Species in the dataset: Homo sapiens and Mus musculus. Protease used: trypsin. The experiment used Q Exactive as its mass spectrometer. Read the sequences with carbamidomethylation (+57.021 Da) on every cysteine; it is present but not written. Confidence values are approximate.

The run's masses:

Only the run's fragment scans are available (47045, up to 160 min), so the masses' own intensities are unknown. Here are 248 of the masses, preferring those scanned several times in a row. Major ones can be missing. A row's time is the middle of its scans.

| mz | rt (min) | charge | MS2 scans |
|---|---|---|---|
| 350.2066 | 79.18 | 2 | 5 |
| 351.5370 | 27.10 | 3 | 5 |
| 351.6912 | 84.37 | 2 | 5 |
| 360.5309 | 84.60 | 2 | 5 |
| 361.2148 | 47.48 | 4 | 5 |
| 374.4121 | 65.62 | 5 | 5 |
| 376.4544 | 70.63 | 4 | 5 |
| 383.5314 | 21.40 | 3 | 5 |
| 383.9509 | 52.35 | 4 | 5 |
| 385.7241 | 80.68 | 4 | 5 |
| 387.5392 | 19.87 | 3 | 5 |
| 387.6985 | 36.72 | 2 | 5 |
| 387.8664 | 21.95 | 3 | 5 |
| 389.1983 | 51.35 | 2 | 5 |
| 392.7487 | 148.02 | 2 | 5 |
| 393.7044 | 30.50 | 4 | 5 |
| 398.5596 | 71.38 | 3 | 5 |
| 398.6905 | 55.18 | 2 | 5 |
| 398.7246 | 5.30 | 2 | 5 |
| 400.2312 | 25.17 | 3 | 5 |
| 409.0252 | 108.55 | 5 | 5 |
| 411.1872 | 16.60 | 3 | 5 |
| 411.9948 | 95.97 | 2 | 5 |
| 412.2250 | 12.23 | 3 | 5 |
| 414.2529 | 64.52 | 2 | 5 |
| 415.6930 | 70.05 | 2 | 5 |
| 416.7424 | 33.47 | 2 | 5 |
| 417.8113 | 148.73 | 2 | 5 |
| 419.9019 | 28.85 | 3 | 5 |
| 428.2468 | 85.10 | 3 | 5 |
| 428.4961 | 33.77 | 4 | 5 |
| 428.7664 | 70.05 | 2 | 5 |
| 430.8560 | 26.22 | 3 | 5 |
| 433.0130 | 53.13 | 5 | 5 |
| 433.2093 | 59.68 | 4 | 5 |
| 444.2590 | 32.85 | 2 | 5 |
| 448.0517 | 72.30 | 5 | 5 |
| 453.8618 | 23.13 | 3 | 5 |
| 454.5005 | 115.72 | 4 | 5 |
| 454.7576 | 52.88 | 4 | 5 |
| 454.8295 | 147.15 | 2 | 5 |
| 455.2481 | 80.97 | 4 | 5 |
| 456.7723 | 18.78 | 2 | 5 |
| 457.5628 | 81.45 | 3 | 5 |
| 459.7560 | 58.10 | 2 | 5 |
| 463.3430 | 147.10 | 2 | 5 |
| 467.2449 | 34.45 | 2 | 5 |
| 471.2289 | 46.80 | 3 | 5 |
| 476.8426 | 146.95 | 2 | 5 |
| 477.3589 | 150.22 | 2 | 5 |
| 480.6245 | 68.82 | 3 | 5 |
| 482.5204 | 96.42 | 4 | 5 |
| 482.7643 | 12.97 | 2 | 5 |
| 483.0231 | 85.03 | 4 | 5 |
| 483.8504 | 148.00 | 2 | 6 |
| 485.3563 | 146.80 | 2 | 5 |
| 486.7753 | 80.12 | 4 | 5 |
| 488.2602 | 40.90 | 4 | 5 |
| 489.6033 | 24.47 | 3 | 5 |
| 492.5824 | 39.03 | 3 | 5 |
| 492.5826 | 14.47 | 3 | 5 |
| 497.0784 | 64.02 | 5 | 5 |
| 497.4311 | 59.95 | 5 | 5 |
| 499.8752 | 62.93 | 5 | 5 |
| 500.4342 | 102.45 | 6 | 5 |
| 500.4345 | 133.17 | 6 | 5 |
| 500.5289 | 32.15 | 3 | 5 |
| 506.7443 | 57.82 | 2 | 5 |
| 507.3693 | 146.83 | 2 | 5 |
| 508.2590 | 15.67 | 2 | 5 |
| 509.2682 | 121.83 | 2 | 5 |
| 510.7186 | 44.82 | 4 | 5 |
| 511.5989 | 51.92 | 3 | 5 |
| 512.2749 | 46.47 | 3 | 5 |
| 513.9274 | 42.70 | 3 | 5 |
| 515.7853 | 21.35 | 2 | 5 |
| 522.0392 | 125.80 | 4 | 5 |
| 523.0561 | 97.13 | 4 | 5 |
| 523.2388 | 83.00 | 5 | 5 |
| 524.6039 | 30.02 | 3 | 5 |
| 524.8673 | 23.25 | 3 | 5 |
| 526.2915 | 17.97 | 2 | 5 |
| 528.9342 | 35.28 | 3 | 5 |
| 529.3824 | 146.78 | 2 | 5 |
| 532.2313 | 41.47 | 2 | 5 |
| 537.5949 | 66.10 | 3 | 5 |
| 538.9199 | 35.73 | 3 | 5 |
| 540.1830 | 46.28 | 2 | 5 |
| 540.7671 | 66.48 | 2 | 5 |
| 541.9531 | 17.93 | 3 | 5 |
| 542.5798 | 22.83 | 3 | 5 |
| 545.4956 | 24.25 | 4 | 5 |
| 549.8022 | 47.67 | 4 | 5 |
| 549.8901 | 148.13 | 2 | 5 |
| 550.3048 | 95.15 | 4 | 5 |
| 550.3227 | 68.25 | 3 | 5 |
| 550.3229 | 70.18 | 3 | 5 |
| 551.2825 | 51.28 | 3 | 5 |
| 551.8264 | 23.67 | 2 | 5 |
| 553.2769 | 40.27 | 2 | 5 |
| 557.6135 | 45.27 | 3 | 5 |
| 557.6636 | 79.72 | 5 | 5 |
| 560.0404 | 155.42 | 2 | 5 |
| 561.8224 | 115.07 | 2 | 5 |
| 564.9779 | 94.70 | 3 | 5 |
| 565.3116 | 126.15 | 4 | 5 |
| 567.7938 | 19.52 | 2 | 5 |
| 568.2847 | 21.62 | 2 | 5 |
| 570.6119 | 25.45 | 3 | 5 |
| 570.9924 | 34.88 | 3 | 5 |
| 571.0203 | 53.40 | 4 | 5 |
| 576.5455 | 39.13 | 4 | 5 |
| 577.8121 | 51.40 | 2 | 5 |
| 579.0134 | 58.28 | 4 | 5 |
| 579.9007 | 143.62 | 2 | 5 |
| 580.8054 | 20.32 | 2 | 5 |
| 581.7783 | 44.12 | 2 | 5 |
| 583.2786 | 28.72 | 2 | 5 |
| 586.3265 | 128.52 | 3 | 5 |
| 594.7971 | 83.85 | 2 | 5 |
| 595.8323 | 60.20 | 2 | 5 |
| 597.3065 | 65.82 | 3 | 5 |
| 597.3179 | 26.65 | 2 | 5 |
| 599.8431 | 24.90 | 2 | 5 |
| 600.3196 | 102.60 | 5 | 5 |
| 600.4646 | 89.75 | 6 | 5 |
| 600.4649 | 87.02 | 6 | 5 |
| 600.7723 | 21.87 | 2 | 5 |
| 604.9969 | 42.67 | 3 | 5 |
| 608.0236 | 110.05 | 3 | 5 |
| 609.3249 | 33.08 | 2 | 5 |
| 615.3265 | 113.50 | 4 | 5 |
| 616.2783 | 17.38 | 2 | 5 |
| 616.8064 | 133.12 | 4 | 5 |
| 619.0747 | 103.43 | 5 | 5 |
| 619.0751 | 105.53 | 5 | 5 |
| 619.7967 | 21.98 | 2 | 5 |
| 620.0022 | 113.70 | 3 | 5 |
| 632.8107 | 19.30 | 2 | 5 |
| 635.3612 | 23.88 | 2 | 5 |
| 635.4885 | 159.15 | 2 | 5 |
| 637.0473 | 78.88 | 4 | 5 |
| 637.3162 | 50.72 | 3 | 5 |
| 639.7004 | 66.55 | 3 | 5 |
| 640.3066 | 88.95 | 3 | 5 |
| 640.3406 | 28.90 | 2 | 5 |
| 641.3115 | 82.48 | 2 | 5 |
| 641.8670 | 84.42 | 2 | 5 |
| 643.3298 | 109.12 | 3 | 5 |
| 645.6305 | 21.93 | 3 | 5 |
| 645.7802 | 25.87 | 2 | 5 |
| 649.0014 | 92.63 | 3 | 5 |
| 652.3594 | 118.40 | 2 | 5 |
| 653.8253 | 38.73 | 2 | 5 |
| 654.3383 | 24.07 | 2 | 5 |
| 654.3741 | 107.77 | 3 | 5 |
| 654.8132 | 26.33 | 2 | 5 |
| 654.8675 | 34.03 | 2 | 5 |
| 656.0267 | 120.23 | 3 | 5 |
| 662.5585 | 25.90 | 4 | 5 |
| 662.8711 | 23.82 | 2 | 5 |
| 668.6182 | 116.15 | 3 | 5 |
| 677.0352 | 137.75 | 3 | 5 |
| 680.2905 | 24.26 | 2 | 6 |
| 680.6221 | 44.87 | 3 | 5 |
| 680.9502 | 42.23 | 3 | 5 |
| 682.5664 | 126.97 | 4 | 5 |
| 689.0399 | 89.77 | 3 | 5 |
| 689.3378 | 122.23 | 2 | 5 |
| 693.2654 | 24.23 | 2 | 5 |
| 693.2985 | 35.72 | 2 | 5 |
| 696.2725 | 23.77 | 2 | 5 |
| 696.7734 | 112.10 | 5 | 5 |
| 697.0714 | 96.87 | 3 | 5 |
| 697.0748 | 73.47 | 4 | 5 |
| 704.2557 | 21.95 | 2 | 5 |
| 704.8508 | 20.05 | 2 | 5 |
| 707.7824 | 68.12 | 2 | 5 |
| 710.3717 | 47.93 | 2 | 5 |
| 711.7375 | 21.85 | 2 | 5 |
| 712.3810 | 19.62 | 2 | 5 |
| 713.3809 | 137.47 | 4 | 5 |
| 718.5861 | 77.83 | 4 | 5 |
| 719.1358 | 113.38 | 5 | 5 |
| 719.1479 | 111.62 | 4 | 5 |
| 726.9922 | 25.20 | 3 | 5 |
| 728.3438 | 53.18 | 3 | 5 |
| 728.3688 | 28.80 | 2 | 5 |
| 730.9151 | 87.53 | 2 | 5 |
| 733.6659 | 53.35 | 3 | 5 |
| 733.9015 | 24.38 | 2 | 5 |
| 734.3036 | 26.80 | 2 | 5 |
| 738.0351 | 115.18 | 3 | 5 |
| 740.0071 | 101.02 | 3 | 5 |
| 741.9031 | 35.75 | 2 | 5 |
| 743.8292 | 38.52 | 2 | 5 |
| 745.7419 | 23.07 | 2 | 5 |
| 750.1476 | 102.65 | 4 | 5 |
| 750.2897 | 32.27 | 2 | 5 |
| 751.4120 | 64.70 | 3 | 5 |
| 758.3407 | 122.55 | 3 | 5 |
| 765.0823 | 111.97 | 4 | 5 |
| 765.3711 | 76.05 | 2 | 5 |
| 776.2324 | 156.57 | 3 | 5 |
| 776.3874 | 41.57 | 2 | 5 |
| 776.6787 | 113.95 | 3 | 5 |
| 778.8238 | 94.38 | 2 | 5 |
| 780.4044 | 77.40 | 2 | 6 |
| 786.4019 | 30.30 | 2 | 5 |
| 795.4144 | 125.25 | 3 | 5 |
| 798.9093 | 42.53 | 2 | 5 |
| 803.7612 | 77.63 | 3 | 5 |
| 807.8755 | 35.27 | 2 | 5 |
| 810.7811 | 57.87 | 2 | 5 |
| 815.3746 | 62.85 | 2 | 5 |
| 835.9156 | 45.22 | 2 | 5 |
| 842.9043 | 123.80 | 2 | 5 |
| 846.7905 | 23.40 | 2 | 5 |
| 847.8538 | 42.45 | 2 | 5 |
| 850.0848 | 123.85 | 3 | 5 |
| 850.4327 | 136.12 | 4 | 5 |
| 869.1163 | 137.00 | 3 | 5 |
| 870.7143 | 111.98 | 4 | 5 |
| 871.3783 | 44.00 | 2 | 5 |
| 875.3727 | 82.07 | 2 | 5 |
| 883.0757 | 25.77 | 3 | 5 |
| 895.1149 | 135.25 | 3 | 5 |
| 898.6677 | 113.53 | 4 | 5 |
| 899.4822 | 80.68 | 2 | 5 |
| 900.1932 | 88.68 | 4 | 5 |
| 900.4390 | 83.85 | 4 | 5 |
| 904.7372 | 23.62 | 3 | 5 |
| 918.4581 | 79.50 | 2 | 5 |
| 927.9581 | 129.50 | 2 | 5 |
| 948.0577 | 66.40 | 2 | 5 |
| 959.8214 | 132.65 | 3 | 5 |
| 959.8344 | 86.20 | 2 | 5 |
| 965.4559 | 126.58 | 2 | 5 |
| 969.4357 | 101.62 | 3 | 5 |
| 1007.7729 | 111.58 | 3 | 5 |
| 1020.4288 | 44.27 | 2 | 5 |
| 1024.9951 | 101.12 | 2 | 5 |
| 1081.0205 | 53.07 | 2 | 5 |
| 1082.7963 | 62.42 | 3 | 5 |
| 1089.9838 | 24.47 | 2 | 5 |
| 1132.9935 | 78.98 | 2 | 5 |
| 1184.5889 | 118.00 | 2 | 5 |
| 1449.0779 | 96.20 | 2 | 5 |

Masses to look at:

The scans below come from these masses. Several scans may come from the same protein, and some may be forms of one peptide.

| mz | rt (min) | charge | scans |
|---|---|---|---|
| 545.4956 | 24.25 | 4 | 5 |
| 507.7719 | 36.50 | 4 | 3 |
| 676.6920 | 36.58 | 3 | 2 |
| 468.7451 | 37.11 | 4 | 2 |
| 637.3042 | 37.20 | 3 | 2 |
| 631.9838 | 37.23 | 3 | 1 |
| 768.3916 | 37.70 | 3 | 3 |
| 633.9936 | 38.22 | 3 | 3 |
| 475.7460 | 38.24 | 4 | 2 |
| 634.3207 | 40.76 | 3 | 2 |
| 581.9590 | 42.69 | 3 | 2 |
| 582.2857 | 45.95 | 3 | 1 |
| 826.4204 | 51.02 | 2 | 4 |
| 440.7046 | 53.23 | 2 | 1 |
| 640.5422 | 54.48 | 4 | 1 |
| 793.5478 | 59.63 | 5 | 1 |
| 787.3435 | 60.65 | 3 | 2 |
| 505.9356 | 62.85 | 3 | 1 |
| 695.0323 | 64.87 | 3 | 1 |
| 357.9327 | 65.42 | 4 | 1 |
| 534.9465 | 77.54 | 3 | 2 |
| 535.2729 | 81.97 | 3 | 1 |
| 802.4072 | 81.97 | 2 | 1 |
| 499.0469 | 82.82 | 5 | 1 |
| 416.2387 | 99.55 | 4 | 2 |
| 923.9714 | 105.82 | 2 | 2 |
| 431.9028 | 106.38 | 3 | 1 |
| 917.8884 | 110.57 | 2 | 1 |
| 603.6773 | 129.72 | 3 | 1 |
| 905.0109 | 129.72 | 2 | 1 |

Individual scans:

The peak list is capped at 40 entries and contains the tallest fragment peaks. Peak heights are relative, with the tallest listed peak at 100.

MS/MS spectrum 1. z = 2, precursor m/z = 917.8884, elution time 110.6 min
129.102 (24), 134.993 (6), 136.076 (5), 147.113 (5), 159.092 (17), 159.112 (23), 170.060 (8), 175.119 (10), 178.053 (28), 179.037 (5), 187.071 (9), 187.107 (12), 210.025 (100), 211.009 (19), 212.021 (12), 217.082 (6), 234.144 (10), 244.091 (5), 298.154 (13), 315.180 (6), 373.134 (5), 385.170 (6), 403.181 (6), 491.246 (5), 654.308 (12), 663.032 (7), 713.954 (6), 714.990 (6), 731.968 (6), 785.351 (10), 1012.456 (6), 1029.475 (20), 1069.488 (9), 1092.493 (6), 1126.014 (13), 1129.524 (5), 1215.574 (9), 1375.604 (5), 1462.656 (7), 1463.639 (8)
Ion assignments:
ion	m/z
y1-H2O	129.102
imm Y	136.076
y1	147.113
b2	187.071
y2	234.144
b3	244.091
b4	373.134
y4	491.246
y5	654.308
y6	785.351
y8-NH3	1012.456
y8	1029.475
y10	1215.574
y11	1375.604
Call: ADGESCSVLMMYQESK 0.99
Protein: Antithrombin-III (SERPINC1, P41361, Bos taurus), a common contaminant

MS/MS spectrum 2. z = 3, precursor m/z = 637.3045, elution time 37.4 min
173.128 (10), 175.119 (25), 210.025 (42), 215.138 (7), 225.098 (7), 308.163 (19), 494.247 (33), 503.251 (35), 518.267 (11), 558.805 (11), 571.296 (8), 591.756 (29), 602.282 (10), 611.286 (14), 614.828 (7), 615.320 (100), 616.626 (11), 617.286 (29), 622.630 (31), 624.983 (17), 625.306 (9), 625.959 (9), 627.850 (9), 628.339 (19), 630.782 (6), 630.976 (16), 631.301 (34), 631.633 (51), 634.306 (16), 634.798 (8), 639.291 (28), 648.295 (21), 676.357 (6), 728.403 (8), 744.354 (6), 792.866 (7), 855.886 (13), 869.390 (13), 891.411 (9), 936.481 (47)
Ion assignments:
ion	m/z
y1	175.119
b6++	308.163
y5	518.267
b11++	591.756
y11-NH3++	611.286
b6	615.320
precursor-H2O+++	631.301
precursor-NH3+++	631.633
b12-H2O++	639.291
b12++	648.295
y7	728.403
y16++	855.886
y17++	891.411
Call: KATEGQGSEQKIPGATNR with a calcium ion in place of two protons (+37.947 Da); the site is not settled 0.40
Protein: Antithrombin-III (SERPINC1, P41361, Bos taurus), a common contaminant, if the peptide is right

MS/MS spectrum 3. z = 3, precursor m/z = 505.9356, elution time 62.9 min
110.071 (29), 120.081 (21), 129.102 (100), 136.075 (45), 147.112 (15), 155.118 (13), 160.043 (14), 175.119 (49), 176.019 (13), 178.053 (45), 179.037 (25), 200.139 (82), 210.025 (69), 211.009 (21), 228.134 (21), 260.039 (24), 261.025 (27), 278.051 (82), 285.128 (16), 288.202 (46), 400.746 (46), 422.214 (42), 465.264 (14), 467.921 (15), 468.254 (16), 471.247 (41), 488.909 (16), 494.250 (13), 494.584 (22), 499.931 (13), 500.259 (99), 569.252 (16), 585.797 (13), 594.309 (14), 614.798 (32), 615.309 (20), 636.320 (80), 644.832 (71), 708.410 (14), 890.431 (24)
Ion assignments:
ion	m/z
y1	175.119
a2	200.139
b2	228.134
y2	288.202
y6++	400.746
y7++	465.264
y11+++	467.921
y11+++ isotope	468.254
precursor-H2O+++	499.931
precursor-NH3+++	500.259
b5-H2O	569.252
y9-NH3++	585.797
y9++	594.309
b10++	614.798
y10-NH3++	636.320
y10++	644.832
Call: NLTEEERRAELR 0.99
Protein: Microfibrillar-associated protein 1 (MFAP1, P55081) (or a close relative)

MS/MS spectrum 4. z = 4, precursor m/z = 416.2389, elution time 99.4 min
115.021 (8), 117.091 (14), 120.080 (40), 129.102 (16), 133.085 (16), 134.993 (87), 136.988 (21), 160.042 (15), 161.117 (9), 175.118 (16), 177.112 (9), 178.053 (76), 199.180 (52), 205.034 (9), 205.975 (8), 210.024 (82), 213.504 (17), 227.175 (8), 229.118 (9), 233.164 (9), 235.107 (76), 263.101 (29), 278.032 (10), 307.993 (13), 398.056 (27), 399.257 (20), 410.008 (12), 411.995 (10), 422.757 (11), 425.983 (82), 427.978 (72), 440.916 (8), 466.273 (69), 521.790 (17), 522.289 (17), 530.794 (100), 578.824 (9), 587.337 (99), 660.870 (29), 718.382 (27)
Ion assignments:
ion	m/z
imm F	120.080
y1	175.118
a2	199.180
b2	227.175
y7++	422.757
y11+++	440.916
y8++	466.273
y9-H2O++	521.790
y9-H2O++ isotope	522.289
y9++	530.794
y10-NH3++	578.824
y10++	587.337
y11++	660.870
y12++	718.382
Call: LIDFLESGKTNLRR 0.99
Protein: Probable ATP-dependent RNA helicase DDX17 (DDX17, Q92841)

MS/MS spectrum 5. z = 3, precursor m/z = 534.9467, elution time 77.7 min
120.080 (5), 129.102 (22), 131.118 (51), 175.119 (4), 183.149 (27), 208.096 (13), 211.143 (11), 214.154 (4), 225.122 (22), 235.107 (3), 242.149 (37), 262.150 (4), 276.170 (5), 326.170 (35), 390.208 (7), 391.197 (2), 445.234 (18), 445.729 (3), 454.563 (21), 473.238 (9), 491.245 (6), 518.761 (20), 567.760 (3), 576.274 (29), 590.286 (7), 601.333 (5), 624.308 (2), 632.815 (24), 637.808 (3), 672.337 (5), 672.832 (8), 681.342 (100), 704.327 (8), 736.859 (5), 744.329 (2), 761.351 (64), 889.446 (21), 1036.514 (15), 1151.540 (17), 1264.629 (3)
Ion assignments:
ion	m/z
imm F	120.080
y1	175.119
int PL-CO	183.149
int PL	211.143
a2	214.154
b2-NH3	225.122
b2	242.149
y2	262.150
int FK	276.170
int PLD	326.170
y3	390.208
int DFK	391.197
y12+++	454.563
int PLDF	473.238
y9++	518.761
y10-NH3++	567.760
y10++	576.274
y5	590.286
int PLDFK	601.333
y11-NH3++	624.308
y11++	632.815
y12-H2O++	672.337
y12-NH3++	672.832
y12++	681.342
y6	704.327
y13-NH3++	736.859
y7-NH3	744.329
y7	761.351
y8	889.446
y9	1036.514
y10	1151.540
y11	1264.629
Call: LQPLDFKGNAEQSR 0.99
Protein: Antithrombin-III (SERPINC1, P41361, Bos taurus), a common contaminant

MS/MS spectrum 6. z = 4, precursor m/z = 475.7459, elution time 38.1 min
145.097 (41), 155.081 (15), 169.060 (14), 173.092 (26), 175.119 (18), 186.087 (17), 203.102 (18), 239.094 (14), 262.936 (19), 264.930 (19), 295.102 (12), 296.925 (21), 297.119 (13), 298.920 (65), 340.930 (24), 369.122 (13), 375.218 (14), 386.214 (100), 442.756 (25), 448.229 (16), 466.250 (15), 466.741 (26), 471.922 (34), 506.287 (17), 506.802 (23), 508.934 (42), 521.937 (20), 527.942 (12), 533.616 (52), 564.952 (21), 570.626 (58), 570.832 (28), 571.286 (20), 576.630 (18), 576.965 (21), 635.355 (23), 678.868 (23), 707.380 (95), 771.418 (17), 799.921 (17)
Ion assignments:
ion	m/z
a2	145.097
b2-H2O	155.081
b2	173.092
y1	175.119
int GQ	186.087
y7++	386.214
y8++	442.756
y13+++	471.922
y9++	506.802
y15+++	533.616
y10++	570.832
y16+++	576.630
y16+++ isotope	576.965
y11++	635.355
y12++	678.868
y13++	707.380
y7	771.418
y15++	799.921
Call: ATEGQGSEQKIPGATNRR 0.99
Protein: Antithrombin-III (SERPINC1, P41361, Bos taurus), a common contaminant

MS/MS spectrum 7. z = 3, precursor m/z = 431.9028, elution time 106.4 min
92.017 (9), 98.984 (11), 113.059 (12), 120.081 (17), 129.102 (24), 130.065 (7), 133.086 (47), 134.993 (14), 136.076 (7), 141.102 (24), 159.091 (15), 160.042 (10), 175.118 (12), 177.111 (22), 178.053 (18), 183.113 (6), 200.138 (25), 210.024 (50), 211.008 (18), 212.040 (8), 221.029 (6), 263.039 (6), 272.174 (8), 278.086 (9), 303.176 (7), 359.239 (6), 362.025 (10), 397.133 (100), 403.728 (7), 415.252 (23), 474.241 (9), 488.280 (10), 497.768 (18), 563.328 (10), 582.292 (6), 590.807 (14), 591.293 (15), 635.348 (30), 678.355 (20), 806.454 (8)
Ion assignments:
ion	m/z
imm F	120.081
imm W	159.091
y1	175.118
a2	272.174
y2	303.176
y6++	403.728
y8++	497.768
y4	563.328
y9-NH3++	582.292
y9++	590.807
y5	678.355
y6	806.454
Call: IWSTKDFLQR 0.99
Protein: Transducin beta-like protein 2 (TBL2, Q9Y4P3)

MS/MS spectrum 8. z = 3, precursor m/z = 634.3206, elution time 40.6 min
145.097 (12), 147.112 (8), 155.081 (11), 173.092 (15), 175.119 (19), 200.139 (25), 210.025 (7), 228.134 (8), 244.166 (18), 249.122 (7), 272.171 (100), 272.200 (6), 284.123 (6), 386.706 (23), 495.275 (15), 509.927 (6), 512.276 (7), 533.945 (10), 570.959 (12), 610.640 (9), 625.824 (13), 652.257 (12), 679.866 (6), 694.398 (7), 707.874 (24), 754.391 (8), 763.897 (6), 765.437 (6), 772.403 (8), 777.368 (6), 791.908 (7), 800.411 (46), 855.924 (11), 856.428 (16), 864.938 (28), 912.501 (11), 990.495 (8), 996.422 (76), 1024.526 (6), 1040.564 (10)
Compared with scan 6, the neutral mass is about 0.99 Da heavier. The peaks in common include scan 6's b2 and y1. Shifted by that mass, divided by the ion's charge: scan 6's y7 to 772.403, y7++ to 386.706, y13++ to 707.874, y15++ to 800.411, y15+++ to 533.945.
Ion assignments:
ion	m/z
a2	145.097
b2-H2O	155.081
b2	173.092
y1	175.119
b3-H2O	284.123
y7++	386.706
y15+++	533.945
y17+++	610.640
y13++	707.874
y7-H2O	754.391
y7	772.403
y15-NH3++	791.908
y15++	800.411
y16-H2O++	855.924
y16-NH3++	856.428
y16++	864.938
Call: ATEGQGSEQKIPGATN(+0.98)RR 0.80
Protein: Antithrombin-III (SERPINC1, P41361, Bos taurus), a common contaminant, if the peptide is right

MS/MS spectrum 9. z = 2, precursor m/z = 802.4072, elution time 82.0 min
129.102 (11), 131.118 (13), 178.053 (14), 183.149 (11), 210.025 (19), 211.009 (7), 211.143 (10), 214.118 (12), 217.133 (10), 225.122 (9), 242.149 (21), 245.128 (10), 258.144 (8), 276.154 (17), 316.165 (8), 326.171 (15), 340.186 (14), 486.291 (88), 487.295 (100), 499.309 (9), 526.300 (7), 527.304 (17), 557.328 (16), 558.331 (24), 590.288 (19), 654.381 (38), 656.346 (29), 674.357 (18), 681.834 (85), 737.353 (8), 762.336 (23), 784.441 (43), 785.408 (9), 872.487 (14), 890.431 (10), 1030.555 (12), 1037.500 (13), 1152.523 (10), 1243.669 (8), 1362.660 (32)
Relative to scan 5, the neutral mass is about 0.98 Da heavier. Recurring here: that scan's b2 and y5. Shifted by that mass, divided by the ion's charge: that scan's y7 to 762.336, y8 to 890.431, y9 to 1037.500, y10 to 1152.523, y12++ to 681.834.
Ion assignments:
ion	m/z
b2-NH3	225.122
b2	242.149
int PLD	326.171
y5	590.288
y12++	681.834
y13-NH3++	737.353
y7	762.336
y8	890.431
y9	1037.500
y10	1152.523
y12	1362.660
Call: LQPLDFKGN(+0.98)AEQSR 0.90
Protein: Antithrombin-III (SERPINC1, P41361, Bos taurus), a common contaminant

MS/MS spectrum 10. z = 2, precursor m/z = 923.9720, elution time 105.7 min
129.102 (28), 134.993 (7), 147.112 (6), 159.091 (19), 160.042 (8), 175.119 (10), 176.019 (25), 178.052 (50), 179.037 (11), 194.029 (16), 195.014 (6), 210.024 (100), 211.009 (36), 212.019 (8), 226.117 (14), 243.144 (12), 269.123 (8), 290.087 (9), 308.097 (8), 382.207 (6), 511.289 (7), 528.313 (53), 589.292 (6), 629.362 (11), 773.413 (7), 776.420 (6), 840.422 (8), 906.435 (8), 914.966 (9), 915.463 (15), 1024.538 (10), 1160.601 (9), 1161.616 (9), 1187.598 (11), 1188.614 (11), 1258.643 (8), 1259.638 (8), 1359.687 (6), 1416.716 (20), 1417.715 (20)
Ion assignments:
ion	m/z
y1-H2O	129.102
y1	147.112
int PGN	269.123
int PGNL	382.207
y5-NH3	511.289
y5	528.313
b6	589.292
y6	629.362
y7	776.420
b9-H2O	906.435
precursor-H2O++	914.966
precursor-NH3++	915.463
y9	1024.538
y10	1187.598
y11	1258.643
y11 isotope	1259.638
y12	1359.687
y13	1416.716
y13 isotope	1417.715
Call: STNKGTAYTFFTPGNLK 0.99
Protein: Probable ATP-dependent RNA helicase DDX17 (DDX17, Q92841)

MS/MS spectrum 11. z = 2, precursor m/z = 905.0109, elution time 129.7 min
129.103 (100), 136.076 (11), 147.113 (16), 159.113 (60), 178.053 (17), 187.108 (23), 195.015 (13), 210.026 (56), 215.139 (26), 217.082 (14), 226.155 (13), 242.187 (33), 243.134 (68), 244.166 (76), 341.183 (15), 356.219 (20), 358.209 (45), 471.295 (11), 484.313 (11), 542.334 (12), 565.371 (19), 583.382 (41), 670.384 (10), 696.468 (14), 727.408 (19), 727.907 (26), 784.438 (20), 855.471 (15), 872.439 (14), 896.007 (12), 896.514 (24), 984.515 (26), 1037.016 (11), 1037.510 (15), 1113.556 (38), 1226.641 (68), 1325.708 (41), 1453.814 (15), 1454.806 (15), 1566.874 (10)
Ion assignments:
ion	m/z
y1-H2O	129.103
y1	147.113
a2	215.139
y2-H2O	226.155
int IK	242.187
b2	243.134
y2	244.166
y3-NH3	341.183
b3	356.219
y3	358.209
y4	471.295
b4	484.313
y5	542.334
b5-H2O	565.371
b5	583.382
y6	670.384
b6	696.468
y13++	727.408
y13++ isotope	727.907
y7	784.438
y8	855.471
precursor-H2O++	896.007
precursor-H2O++ isotope	896.514
y9	984.515
y10	1113.556
y11	1226.641
y12	1325.708
y13	1453.814
y13 isotope	1454.806
y14	1566.874
Call: ELIKVLEEANQAINPK 0.99
Protein: Probable ATP-dependent RNA helicase DDX17 (DDX17, Q92841)

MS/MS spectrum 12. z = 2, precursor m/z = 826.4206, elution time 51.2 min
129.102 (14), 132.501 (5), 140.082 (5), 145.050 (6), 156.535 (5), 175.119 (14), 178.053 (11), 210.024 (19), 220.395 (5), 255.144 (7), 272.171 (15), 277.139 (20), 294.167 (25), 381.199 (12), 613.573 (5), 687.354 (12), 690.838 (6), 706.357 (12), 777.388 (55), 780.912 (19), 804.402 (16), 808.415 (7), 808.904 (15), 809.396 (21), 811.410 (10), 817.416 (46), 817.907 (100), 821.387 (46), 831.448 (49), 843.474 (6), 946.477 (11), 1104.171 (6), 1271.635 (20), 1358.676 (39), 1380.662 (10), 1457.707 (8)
Ion assignments:
ion	m/z
y1	175.119
y2-NH3	255.144
y2	272.171
b2-NH3	277.139
b2	294.167
b3	381.199
b12++	690.838
b6	706.357
precursor-H2O++	817.416
precursor-NH3++	817.907
b7	821.387
y7	831.448
y8	946.477
y11	1271.635
y12	1358.676
b12	1380.662
Call: HRSPVEDVCTAKPR 0.90
Protein: Antithrombin-III (SERPINC1, P41361, Bos taurus), a common contaminant

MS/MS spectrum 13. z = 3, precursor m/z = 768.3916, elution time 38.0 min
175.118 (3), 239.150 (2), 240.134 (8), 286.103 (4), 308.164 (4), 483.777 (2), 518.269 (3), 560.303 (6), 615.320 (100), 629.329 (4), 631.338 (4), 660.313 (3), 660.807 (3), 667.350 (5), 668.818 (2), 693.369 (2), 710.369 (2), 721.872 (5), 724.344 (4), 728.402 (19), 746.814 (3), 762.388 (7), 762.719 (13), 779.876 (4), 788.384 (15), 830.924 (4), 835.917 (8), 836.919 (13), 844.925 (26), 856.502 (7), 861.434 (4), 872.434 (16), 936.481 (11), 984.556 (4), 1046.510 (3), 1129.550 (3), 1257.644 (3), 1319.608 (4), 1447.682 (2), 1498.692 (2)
Ion assignments:
ion	m/z
y1	175.118
b3-H2O	286.103
y6++	308.164
y9-H2O++	483.777
y5	518.269
b5	560.303
y6	615.320
y12++	629.329
b6	631.338
b13++	660.313
y13++	693.369
y20+++	710.369
y14++	721.872
b14++	724.344
y7	728.402
precursor-H2O+++	762.388
precursor-NH3+++	762.719
b15-NH3++	779.876
b15++	788.384
b16-H2O++	835.917
y16++	836.919
b16++	844.925
y8	856.502
b8	861.434
y17++	872.434
y18++	936.481
y9	984.556
b10	1046.510
y12	1257.644
b13	1319.608
b14	1447.682
Call: SSEKKATEGQGSEQKIPGATNR 0.99
Protein: Antithrombin-III (SERPINC1, P41361, Bos taurus), a common contaminant

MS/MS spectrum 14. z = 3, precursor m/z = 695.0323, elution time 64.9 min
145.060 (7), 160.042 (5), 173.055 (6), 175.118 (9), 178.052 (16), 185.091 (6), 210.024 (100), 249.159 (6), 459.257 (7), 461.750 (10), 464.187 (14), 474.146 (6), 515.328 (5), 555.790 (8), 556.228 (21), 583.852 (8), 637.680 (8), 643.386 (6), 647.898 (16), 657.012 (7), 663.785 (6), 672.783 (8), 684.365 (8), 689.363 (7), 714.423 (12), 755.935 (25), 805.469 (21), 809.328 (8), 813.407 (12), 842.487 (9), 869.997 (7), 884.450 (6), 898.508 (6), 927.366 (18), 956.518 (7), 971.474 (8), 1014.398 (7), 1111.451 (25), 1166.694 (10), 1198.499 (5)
Ion assignments:
ion	m/z
a2	145.060
b2	173.055
y1	175.118
b5	474.146
y4	515.328
y10++	583.852
y17+++	637.680
y5	643.386
y11++	647.898
y6	714.423
y13++	755.935
y14++	805.469
y7	842.487
y15++	869.997
y16++	898.508
y10	1166.694
Call: DGN(+0.98)GEVTDKPVKQAQVQIR 0.98
Protein: Desmoglein-2 (DSG2, Q14126)

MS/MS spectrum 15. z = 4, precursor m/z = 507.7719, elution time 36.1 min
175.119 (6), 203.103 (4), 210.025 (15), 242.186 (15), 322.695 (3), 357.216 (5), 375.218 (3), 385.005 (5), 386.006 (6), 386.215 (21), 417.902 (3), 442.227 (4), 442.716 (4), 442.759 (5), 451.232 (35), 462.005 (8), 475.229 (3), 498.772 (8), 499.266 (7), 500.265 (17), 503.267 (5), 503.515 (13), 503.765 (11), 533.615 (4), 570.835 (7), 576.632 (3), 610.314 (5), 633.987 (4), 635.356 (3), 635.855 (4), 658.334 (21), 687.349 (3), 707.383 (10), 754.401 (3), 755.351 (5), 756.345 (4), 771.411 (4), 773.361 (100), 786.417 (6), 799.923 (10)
Relative to scan 6, this peptide measures about 128.10 Da heavier. Recurring here: that scan's y7++, y8++, y10++, y11++, y13++, y15++, y15+++ and y16+++.
Ion assignments:
ion	m/z
y1	175.119
y7++	386.215
y8++	442.759
precursor-H2O++++	503.267
precursor-NH3++++	503.515
precursor-NH3++++ isotope	503.765
y15+++	533.615
y10++	570.835
y16+++	576.632
y17+++	610.314
y18+++	633.987
y11++	635.356
y11++ isotope	635.855
y13++	707.383
y7-NH3	754.401
y15++	799.923
Call: KATEGQGSEQKIPGATNRR 0.99
Protein: Antithrombin-III (SERPINC1, P41361, Bos taurus), a common contaminant

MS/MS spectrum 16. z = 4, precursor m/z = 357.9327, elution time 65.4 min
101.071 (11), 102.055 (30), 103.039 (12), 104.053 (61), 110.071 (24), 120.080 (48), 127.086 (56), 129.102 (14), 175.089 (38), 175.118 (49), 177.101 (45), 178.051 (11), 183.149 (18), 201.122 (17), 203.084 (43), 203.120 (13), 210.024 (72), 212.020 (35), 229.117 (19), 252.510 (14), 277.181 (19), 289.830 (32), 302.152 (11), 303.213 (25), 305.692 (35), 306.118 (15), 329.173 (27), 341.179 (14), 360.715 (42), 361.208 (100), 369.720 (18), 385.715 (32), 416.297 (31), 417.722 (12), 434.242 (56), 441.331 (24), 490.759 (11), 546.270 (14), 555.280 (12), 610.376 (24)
Ion assignments:
ion	m/z
imm Q	101.071
imm E	102.055
imm M	104.053
imm H	110.071
a2	175.089
y1	175.118
int VE-CO	201.122
b2	203.084
int VE	229.117
y4++	277.181
b3	302.152
y2	303.213
y5++	305.692
y6-NH3++	361.208
y6++	369.720
y3	416.297
y8-H2O++	490.759
y9-H2O++	555.280
y5	610.376
Call: AMVEEMQGHLKR 0.99
Protein: Transducin beta-like protein 2 (TBL2, Q9Y4P3)

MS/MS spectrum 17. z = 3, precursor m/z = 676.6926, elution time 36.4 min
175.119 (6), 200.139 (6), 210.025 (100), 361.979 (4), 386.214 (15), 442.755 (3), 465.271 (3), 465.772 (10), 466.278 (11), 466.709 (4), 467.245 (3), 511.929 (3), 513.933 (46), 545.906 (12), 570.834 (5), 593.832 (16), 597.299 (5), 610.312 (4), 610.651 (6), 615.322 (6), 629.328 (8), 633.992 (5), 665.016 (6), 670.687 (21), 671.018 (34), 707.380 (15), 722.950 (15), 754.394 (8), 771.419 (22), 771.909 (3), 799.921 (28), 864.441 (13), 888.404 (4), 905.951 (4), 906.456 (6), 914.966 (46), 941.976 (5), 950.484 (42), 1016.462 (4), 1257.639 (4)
The same neutral mass as scan 15, in a different charge state and at about the same time. Shared peaks include that scan's y1, y7++, y8++, y10++, y13++, y15++, y17+++ and y18+++.
Ion assignments:
ion	m/z
y1	175.119
b2	200.139
y7++	386.214
y8++	442.755
y10++	570.834
b6-H2O	597.299
y17+++	610.312
y17+++ isotope	610.651
b12++	629.328
y18+++	633.992
precursor-H2O+++	670.687
precursor-NH3+++	671.018
y13++	707.380
y7-NH3	754.394
y7	771.419
y15++	799.921
y16++	864.441
b9	888.404
y17-H2O++	905.951
y17-NH3++	906.456
y17++	914.966
y18-NH3++	941.976
y18++	950.484
b10	1016.462
b12	1257.639
Call: KATEGQGSEQKIPGATNRR 0.99
Protein: Antithrombin-III (SERPINC1, P41361, Bos taurus), a common contaminant

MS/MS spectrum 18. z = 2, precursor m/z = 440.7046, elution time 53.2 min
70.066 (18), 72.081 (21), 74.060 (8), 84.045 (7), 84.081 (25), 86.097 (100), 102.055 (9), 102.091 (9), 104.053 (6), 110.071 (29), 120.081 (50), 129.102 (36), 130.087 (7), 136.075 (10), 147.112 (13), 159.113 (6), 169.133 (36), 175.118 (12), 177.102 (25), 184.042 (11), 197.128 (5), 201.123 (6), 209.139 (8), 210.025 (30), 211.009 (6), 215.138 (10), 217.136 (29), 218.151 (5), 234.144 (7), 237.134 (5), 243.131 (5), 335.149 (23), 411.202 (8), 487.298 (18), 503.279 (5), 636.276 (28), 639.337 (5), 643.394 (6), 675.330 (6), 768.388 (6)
Ion assignments:
ion	m/z
imm V	72.081
imm L/I	86.097
imm M	104.053
y1	175.118
a2	217.136
y2	335.149
y5	636.276
Call: LMSVDCR 0.90
Protein: Protein Wnt-16 (WNT16, Q9UBV4)

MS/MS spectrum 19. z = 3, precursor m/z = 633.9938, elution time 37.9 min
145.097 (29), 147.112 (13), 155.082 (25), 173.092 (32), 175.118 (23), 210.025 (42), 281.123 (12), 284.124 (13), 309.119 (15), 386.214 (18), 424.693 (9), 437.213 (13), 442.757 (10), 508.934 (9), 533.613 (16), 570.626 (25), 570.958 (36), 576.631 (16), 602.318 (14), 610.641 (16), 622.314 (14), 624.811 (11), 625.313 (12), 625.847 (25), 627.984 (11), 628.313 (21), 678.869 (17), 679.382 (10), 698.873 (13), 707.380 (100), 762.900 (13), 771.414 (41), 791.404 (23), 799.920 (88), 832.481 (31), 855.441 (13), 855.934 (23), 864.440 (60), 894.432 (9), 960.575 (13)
The same neutral mass as scan 6, in a different charge state and at about the same time. Shared peaks include scan 6's y7, y7++, y8++, y12++, y13++, y15++, y15+++ and y16+++.
Ion assignments:
ion	m/z
a2	145.097
b2-H2O	155.082
b2	173.092
y1	175.118
b3-H2O	284.124
y7++	386.214
y8++	442.757
y15+++	533.613
y16+++	576.631
precursor-H2O+++	627.984
precursor-NH3+++	628.313
y12++	678.869
y13-NH3++	698.873
y13++	707.380
y14-NH3++	762.900
y7	771.414
y15-NH3++	791.404
y15++	799.920
y16-H2O++	855.441
y16-NH3++	855.934
y16++	864.440
Call: ATEGQGSEQKIPGATNRR 0.90
Protein: Antithrombin-III (SERPINC1, P41361, Bos taurus), a common contaminant

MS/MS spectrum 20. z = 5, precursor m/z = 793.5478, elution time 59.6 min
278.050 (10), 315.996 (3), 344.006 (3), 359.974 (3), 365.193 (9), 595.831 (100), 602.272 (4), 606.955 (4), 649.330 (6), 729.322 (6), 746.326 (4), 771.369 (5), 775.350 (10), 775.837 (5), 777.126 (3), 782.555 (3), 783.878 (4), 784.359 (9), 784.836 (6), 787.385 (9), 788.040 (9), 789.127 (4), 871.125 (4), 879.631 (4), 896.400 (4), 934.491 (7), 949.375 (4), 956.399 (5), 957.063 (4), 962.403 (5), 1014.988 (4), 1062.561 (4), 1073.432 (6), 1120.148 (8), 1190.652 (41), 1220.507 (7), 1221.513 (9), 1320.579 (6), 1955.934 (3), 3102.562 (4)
Ion assignments: none
Call: no peptide assigned

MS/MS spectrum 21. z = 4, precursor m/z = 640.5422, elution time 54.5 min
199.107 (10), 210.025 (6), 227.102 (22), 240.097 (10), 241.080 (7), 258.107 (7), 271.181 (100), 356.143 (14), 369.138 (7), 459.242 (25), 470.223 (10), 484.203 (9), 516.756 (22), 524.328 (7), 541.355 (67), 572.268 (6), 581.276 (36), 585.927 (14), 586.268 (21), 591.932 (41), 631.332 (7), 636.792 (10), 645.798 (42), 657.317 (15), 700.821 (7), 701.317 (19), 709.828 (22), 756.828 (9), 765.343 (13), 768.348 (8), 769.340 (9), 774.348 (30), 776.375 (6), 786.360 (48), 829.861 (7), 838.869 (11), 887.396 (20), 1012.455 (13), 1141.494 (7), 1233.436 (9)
Ion assignments:
ion	m/z
int EP-CO	199.107
int EP	227.102
int EQ-H2O	240.097
int EQ	258.107
y4++	271.181
int EPE	356.143
y8++	459.242
int PEEQ	484.203
y9++	516.756
y4-NH3	524.328
y4	541.355
y10-H2O++	572.268
y10++	581.276
y15+++	591.932
y11-H2O++	636.792
y11++	645.798
b6	657.317
y12-H2O++	700.821
y12-NH3++	701.317
y12++	709.828
y13-H2O++	765.343
b7-H2O	768.348
b7-NH3	769.340
y13++	774.348
b7	786.360
y14-H2O++	829.861
y14++	838.869
y15++	887.396
b9	1012.455
b10	1141.494
Call: AKEQEAEPEEQEEDSSSDPRLR 0.90
Protein: Microfibrillar-associated protein 1 (MFAP1, P55081) (or a close relative)

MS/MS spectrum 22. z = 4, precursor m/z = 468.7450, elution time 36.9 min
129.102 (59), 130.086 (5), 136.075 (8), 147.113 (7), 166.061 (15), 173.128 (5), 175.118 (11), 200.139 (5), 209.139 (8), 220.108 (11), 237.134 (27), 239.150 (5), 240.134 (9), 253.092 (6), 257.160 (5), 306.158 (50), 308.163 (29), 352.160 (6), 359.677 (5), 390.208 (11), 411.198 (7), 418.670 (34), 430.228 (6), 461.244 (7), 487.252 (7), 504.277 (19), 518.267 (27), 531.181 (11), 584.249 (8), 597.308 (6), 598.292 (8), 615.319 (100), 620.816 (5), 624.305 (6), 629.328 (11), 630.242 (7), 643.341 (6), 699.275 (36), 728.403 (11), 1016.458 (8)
Relative to scan 17, this peptide measures about 156.11 Da lighter. Shared peaks include that scan's b2, b10, b12++ and y1.
Ion assignments:
ion	m/z
y1	175.118
b2	200.139
int QK	257.160
b6++	308.163
y3	390.208
b4	430.228
y4	461.244
b5	487.252
y5	518.267
b6-NH3	598.292
b12-NH3++	620.816
b12++	629.328
y7	728.403
b10	1016.458
Call: KATEGQGSEQKIPGATNR 0.99
Protein: Antithrombin-III (SERPINC1, P41361, Bos taurus), a common contaminant

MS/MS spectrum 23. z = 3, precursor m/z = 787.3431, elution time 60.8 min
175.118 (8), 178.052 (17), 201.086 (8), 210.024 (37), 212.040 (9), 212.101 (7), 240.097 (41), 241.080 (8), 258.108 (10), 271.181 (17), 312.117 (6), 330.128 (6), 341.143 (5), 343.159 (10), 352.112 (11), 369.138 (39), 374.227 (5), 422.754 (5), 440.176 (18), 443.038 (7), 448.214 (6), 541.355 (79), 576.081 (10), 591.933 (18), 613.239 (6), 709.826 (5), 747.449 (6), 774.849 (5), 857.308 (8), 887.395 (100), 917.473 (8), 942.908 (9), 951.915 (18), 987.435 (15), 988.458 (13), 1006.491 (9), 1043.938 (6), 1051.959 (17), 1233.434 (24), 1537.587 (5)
Relative to scan 21, this peptide measures about 199.13 Da lighter. Recurring here: scan 21's y4, y4++, y12++ and y15++.
Ion assignments:
ion	m/z
y1	175.118
int EA	201.086
b2-H2O	240.097
b2-NH3	241.080
b2	258.108
y4++	271.181
int EAE-H2O	312.117
int EAE	330.128
b3-H2O	369.138
b4-H2O	440.176
y4	541.355
y12++	709.826
y15++	887.395
y8	917.473
y16-H2O++	942.908
y16++	951.915
y17++	987.435
y18++	1051.959
Call: EQEAEPEEQEEDSSSDPRLR 0.90
Protein: Microfibrillar-associated protein 1 (MFAP1, P55081) (or a close relative)

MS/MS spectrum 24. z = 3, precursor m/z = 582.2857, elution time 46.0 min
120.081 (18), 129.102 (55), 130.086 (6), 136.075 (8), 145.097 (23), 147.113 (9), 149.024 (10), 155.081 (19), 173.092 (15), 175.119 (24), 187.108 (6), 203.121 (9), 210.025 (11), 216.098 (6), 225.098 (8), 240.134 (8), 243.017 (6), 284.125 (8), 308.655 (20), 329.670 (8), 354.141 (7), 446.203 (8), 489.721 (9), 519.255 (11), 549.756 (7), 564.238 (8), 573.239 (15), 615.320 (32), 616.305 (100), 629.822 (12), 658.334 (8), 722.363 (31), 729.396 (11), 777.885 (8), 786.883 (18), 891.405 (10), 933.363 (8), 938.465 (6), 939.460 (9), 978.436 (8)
Relative to scan 6, the neutral mass is about 155.12 Da lighter. The peaks in common include scan 6's b2 and y1. Moved by the same mass, divided by the ion's charge: that scan's y7 to 616.305 (y6 here), y7++ to 308.655 (y6++ here), y13++ to 629.822 (y12++ here), y15++ to 722.363 (y14++ here).
Ion assignments:
ion	m/z
a2	145.097
b2-H2O	155.081
b2	173.092
y1	175.119
b3-H2O	284.125
y6++	308.655
y5	519.255
y6	616.305
y12++	629.822
y14++	722.363
y7	729.396
y15-H2O++	777.885
y15++	786.883
Call: ATEGQGSEQKIPGATN(+0.98)R 0.85
Protein: Antithrombin-III (SERPINC1, P41361, Bos taurus), a common contaminant

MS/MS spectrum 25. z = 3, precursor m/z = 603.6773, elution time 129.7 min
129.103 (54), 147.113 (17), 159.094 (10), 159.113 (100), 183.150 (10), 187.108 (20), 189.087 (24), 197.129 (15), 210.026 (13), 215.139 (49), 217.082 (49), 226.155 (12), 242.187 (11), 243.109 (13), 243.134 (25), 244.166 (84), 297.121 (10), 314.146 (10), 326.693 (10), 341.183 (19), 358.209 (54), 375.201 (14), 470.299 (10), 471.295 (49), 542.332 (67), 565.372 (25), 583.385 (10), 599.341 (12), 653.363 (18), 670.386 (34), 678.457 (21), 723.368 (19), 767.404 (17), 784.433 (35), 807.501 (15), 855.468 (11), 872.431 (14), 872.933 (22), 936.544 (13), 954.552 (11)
The same neutral mass as scan 11, at another charge and at about the same time. Recurring here: scan 11's y1, y2, y3, y4, y5, y6, y7 and y8.
Ion assignments:
ion	m/z
y1-H2O	129.103
y1	147.113
a2	215.139
y2-H2O	226.155
int IK	242.187
int NQ	243.109
b2	243.134
y2	244.166
int ANQ	314.146
y3-NH3	341.183
y3	358.209
int KVLE	470.299
y4	471.295
y5	542.332
b5-H2O	565.372
b5	583.385
y6-NH3	653.363
y6	670.386
b6-H2O	678.457
y7-NH3	767.404
y7	784.433
b7-H2O	807.501
y8	855.468
b8-H2O	936.544
b8	954.552
Call: ELIKVLEEANQAINPK 0.99
Protein: Probable ATP-dependent RNA helicase DDX17 (DDX17, Q92841)

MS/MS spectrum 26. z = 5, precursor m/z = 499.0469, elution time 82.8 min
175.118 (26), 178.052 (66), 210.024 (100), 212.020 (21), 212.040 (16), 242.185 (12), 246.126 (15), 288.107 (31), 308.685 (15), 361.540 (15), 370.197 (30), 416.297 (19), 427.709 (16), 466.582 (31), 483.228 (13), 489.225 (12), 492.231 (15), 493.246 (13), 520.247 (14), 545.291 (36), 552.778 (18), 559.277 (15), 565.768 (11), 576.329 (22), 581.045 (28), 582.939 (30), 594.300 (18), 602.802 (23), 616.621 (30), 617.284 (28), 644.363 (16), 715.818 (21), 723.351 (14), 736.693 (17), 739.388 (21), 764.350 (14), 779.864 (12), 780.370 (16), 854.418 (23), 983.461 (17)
Ion assignments:
ion	m/z
y1	175.118
b2	242.185
y5++	370.197
y3	416.297
y6++	427.709
y7-H2O++	483.228
y7++	492.231
y12+++	520.247
b5	545.291
y8++	565.768
y4	576.329
y14+++	582.939
y15+++	616.621
b6	644.363
y11++	715.818
y5	739.388
y12++	779.864
y12++ isotope	780.370
y6	854.418
y7	983.461
Call: IKTSDVTSTKGNEFEDYCLKR 0.99
Protein: Probable ATP-dependent RNA helicase DDX6 (DDX6, P26196)

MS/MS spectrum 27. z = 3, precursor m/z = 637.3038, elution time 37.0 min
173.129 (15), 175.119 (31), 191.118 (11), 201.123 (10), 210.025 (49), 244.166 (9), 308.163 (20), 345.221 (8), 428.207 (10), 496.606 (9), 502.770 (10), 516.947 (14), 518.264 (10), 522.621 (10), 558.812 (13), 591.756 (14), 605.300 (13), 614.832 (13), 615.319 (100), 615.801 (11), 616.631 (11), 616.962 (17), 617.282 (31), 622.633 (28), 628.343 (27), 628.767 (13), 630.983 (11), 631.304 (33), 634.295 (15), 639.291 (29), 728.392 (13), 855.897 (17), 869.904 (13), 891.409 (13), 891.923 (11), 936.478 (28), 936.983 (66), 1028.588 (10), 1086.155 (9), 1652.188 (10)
Ion assignments:
ion	m/z
y1	175.119
b6++	308.163
y5	518.264
b11++	591.756
b6	615.319
precursor-H2O+++	631.304
b12-H2O++	639.291
y7	728.392
y16++	855.897
y17++	891.409
Call: KATEGQGSEQKIPGATNR + a calcium ion in place of two protons (+37.947 Da) (site open) 0.40
Protein: Antithrombin-III (SERPINC1, P41361, Bos taurus), a common contaminant, if the peptide is right

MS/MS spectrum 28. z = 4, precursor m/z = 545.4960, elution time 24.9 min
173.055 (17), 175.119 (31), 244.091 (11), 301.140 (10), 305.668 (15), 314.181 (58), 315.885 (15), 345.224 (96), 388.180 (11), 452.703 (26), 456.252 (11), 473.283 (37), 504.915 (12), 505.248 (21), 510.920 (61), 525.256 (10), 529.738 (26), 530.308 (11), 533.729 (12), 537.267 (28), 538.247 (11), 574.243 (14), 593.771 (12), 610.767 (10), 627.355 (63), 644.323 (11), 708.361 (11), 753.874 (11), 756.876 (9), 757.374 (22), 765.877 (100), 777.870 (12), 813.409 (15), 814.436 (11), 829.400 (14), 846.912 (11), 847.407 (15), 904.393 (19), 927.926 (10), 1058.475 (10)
Ion assignments: none
Call: no confident match

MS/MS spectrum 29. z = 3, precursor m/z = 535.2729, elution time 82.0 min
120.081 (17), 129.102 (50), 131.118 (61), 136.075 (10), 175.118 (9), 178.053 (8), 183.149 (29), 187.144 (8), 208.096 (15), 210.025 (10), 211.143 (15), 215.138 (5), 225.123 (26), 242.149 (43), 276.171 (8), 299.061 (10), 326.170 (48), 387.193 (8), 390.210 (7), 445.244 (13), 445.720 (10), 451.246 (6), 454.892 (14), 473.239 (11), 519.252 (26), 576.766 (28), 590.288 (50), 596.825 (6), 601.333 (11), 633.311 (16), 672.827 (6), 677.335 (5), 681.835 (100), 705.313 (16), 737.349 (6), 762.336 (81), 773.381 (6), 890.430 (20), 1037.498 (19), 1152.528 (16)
The same neutral mass as scan 9, at another charge and at about the same time. Recurring here: scan 9's b2, y5, y7, y8, y9, y10 and y12++.
Ion assignments:
ion	m/z
imm F	120.081
y1	175.118
int PL-CO	183.149
int PL	211.143
b2-NH3	225.123
b2	242.149
int FK	276.171
int PLD	326.170
y3	390.210
y8++	445.720
y12+++	454.892
int PLDF	473.239
y4	519.252
y10++	576.766
y5	590.288
int PLDFK	601.333
y11++	633.311
y12-H2O++	672.827
y12++	681.835
y6	705.313
y13-NH3++	737.349
y7	762.336
y8	890.430
y9	1037.498
y10	1152.528
Call: LQPLDFKGN(+0.98)AEQSR 0.99
Protein: Antithrombin-III (SERPINC1, P41361, Bos taurus), a common contaminant

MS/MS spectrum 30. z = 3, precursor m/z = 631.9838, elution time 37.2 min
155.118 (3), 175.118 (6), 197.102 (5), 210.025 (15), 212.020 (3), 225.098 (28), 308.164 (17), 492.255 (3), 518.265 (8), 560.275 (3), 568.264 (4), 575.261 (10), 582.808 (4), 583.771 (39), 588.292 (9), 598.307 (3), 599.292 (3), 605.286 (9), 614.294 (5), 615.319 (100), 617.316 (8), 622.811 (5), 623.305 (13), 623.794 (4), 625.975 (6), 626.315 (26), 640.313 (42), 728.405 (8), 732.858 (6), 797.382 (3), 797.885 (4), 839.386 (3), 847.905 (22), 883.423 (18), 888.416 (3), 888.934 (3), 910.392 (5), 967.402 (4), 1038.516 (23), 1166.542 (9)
Relative to scan 22, the neutral mass is about 21.98 Da heavier. Shared peaks include scan 22's b6++, y1, y5 and y7. Moved by the same mass, divided by the ion's charge: scan 22's b12++ to 640.313.
Ion assignments:
ion	m/z
y1	175.118
b6++	308.164
y5	518.265
b11-NH3++	575.261
b11++	583.771
b6	615.319
precursor-H2O+++	625.975
precursor-NH3+++	626.315
b12++	640.313
y7	728.405
y14++	732.858
y15++	797.382
y15++ isotope	797.885
y16-NH3++	839.386
y16++	847.905
y17++	883.423
b9	910.392
b11	1166.542
Call: KATEGQGSEQKIPGATNR and a sodium ion in place of a proton (+21.982 Da), position not fixed by the fragments 0.90
Protein: Antithrombin-III (SERPINC1, P41361, Bos taurus), a common contaminant

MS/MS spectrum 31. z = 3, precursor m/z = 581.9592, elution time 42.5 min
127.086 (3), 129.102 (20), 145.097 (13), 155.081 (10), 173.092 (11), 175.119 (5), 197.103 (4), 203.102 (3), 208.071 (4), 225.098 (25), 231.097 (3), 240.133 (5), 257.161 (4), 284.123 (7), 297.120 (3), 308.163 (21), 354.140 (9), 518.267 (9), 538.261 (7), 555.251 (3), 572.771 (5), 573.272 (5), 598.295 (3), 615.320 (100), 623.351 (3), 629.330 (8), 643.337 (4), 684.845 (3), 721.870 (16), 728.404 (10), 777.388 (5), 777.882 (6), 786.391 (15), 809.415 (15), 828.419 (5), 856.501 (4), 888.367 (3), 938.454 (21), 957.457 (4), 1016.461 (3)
Against scan 24, the neutral mass is about 0.98 Da lighter. Recurring here: that scan's b2 and y1. Moved by the same mass, divided by the ion's charge: scan 24's y5 to 518.267, y6 to 615.320, y6++ to 308.163, y7 to 728.404, y12++ to 629.330.
Ion assignments:
ion	m/z
a2	145.097
b2-H2O	155.081
b2	173.092
y1	175.119
int TE-CO	203.102
int TE	231.097
int QK	257.161
b3-H2O	284.123
y6++	308.163
y5	518.267
y6-NH3	598.295
y6	615.320
y12++	629.330
y13-NH3++	684.845
y14++	721.870
y7	728.404
y15-H2O++	777.388
y15-NH3++	777.882
y15++	786.391
y8	856.501
b9	888.367
b10	1016.461
Call: ATEGQGSEQKIPGATNR 0.99
Protein: Antithrombin-III (SERPINC1, P41361, Bos taurus), a common contaminant

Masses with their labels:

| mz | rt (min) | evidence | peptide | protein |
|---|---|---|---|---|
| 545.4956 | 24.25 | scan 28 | unlabelled | - |
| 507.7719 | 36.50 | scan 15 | KATEGQGSEQKIPGATNRR | SERPINC1 of Bos taurus, a contaminant |
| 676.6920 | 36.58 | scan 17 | KATEGQGSEQKIPGATNRR | SERPINC1 of Bos taurus, a contaminant |
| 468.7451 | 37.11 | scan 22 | KATEGQGSEQKIPGATNR | SERPINC1 of Bos taurus, a contaminant |
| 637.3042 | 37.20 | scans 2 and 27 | KATEGQGSEQKIPGATNR with a calcium ion in place of two protons (+37.947 Da) (unlocalised) (only a guess) | SERPINC1 of Bos taurus, a contaminant, if the peptide is right |
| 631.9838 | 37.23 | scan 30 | KATEGQGSEQKIPGATNR with a sodium ion in place of a proton (+21.982 Da); the site is not settled | SERPINC1 of Bos taurus, a contaminant |
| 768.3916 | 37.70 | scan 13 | SSEKKATEGQGSEQKIPGATNR | SERPINC1 of Bos taurus, a contaminant |
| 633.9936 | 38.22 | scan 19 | ATEGQGSEQKIPGATNRR | SERPINC1 of Bos taurus, a contaminant |
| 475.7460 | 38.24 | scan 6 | ATEGQGSEQKIPGATNRR | SERPINC1 of Bos taurus, a contaminant |
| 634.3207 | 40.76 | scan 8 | ATEGQGSEQKIPGATN(+0.98)RR (uncertain) | SERPINC1 of Bos taurus, a contaminant, if the peptide is right |
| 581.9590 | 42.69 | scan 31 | ATEGQGSEQKIPGATNR | SERPINC1 of Bos taurus, a contaminant |
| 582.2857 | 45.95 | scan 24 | ATEGQGSEQKIPGATN(+0.98)R | SERPINC1 of Bos taurus, a contaminant |
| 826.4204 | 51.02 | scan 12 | HRSPVEDVCTAKPR | SERPINC1 of Bos taurus, a contaminant |
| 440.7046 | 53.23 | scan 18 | LMSVDCR | WNT16 |
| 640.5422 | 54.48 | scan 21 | AKEQEAEPEEQEEDSSSDPRLR | MFAP1 (or a close relative) |
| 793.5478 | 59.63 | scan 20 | unlabelled | - |
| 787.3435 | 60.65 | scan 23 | EQEAEPEEQEEDSSSDPRLR | MFAP1 (or a close relative) |
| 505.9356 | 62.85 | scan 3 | NLTEEERRAELR | MFAP1 (or a close relative) |
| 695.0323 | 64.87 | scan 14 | DGN(+0.98)GEVTDKPVKQAQVQIR | DSG2 |
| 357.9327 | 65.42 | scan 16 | AMVEEMQGHLKR | TBL2 |
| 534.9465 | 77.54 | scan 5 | LQPLDFKGNAEQSR | SERPINC1 of Bos taurus, a contaminant |
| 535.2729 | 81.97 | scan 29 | LQPLDFKGN(+0.98)AEQSR | SERPINC1 of Bos taurus, a contaminant |
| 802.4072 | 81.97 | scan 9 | LQPLDFKGN(+0.98)AEQSR | SERPINC1 of Bos taurus, a contaminant |
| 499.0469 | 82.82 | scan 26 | IKTSDVTSTKGNEFEDYCLKR | DDX6 |
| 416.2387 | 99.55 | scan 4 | LIDFLESGKTNLRR | DDX17 |
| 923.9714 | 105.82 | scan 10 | STNKGTAYTFFTPGNLK | DDX17 |
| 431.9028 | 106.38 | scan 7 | IWSTKDFLQR | TBL2 |
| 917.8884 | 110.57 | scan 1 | ADGESCSVLMMYQESK | SERPINC1 of Bos taurus, a contaminant |
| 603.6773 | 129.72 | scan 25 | ELIKVLEEANQAINPK | DDX17 |
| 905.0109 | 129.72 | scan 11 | ELIKVLEEANQAINPK | DDX17 |

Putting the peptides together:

- Scans 1, 5, 6, 9, 12, 13, 15, 17, 19, 22, 24, 29, 30 and 31: 8 peptides of Antithrombin-III (SERPINC1, P41361, Bos taurus), a common contaminant. These scans cover residues 33-46, 58-80, 203-216 and 275-290 of its 465 residues. Scans 2, 8 and 27 may belong here too.
- Scans 3, 21 and 23: 3 peptides of Microfibrillar-associated protein 1 (MFAP1, P55081). These scans cover residues 66-87 and 309-320 of its 439 residues. Each could also come from a close relative.
- Scans 4, 10, 11 and 25: 3 peptides of Probable ATP-dependent RNA helicase DDX17 (DDX17, Q92841). These scans cover residues 305-318, 512-528 and 532-547 of its 729 residues.
- Scans 7 and 16: 2 peptides of Transducin beta-like protein 2 (TBL2, Q9Y4P3). These scans cover residues 116-125 and 407-418 of its 447 residues.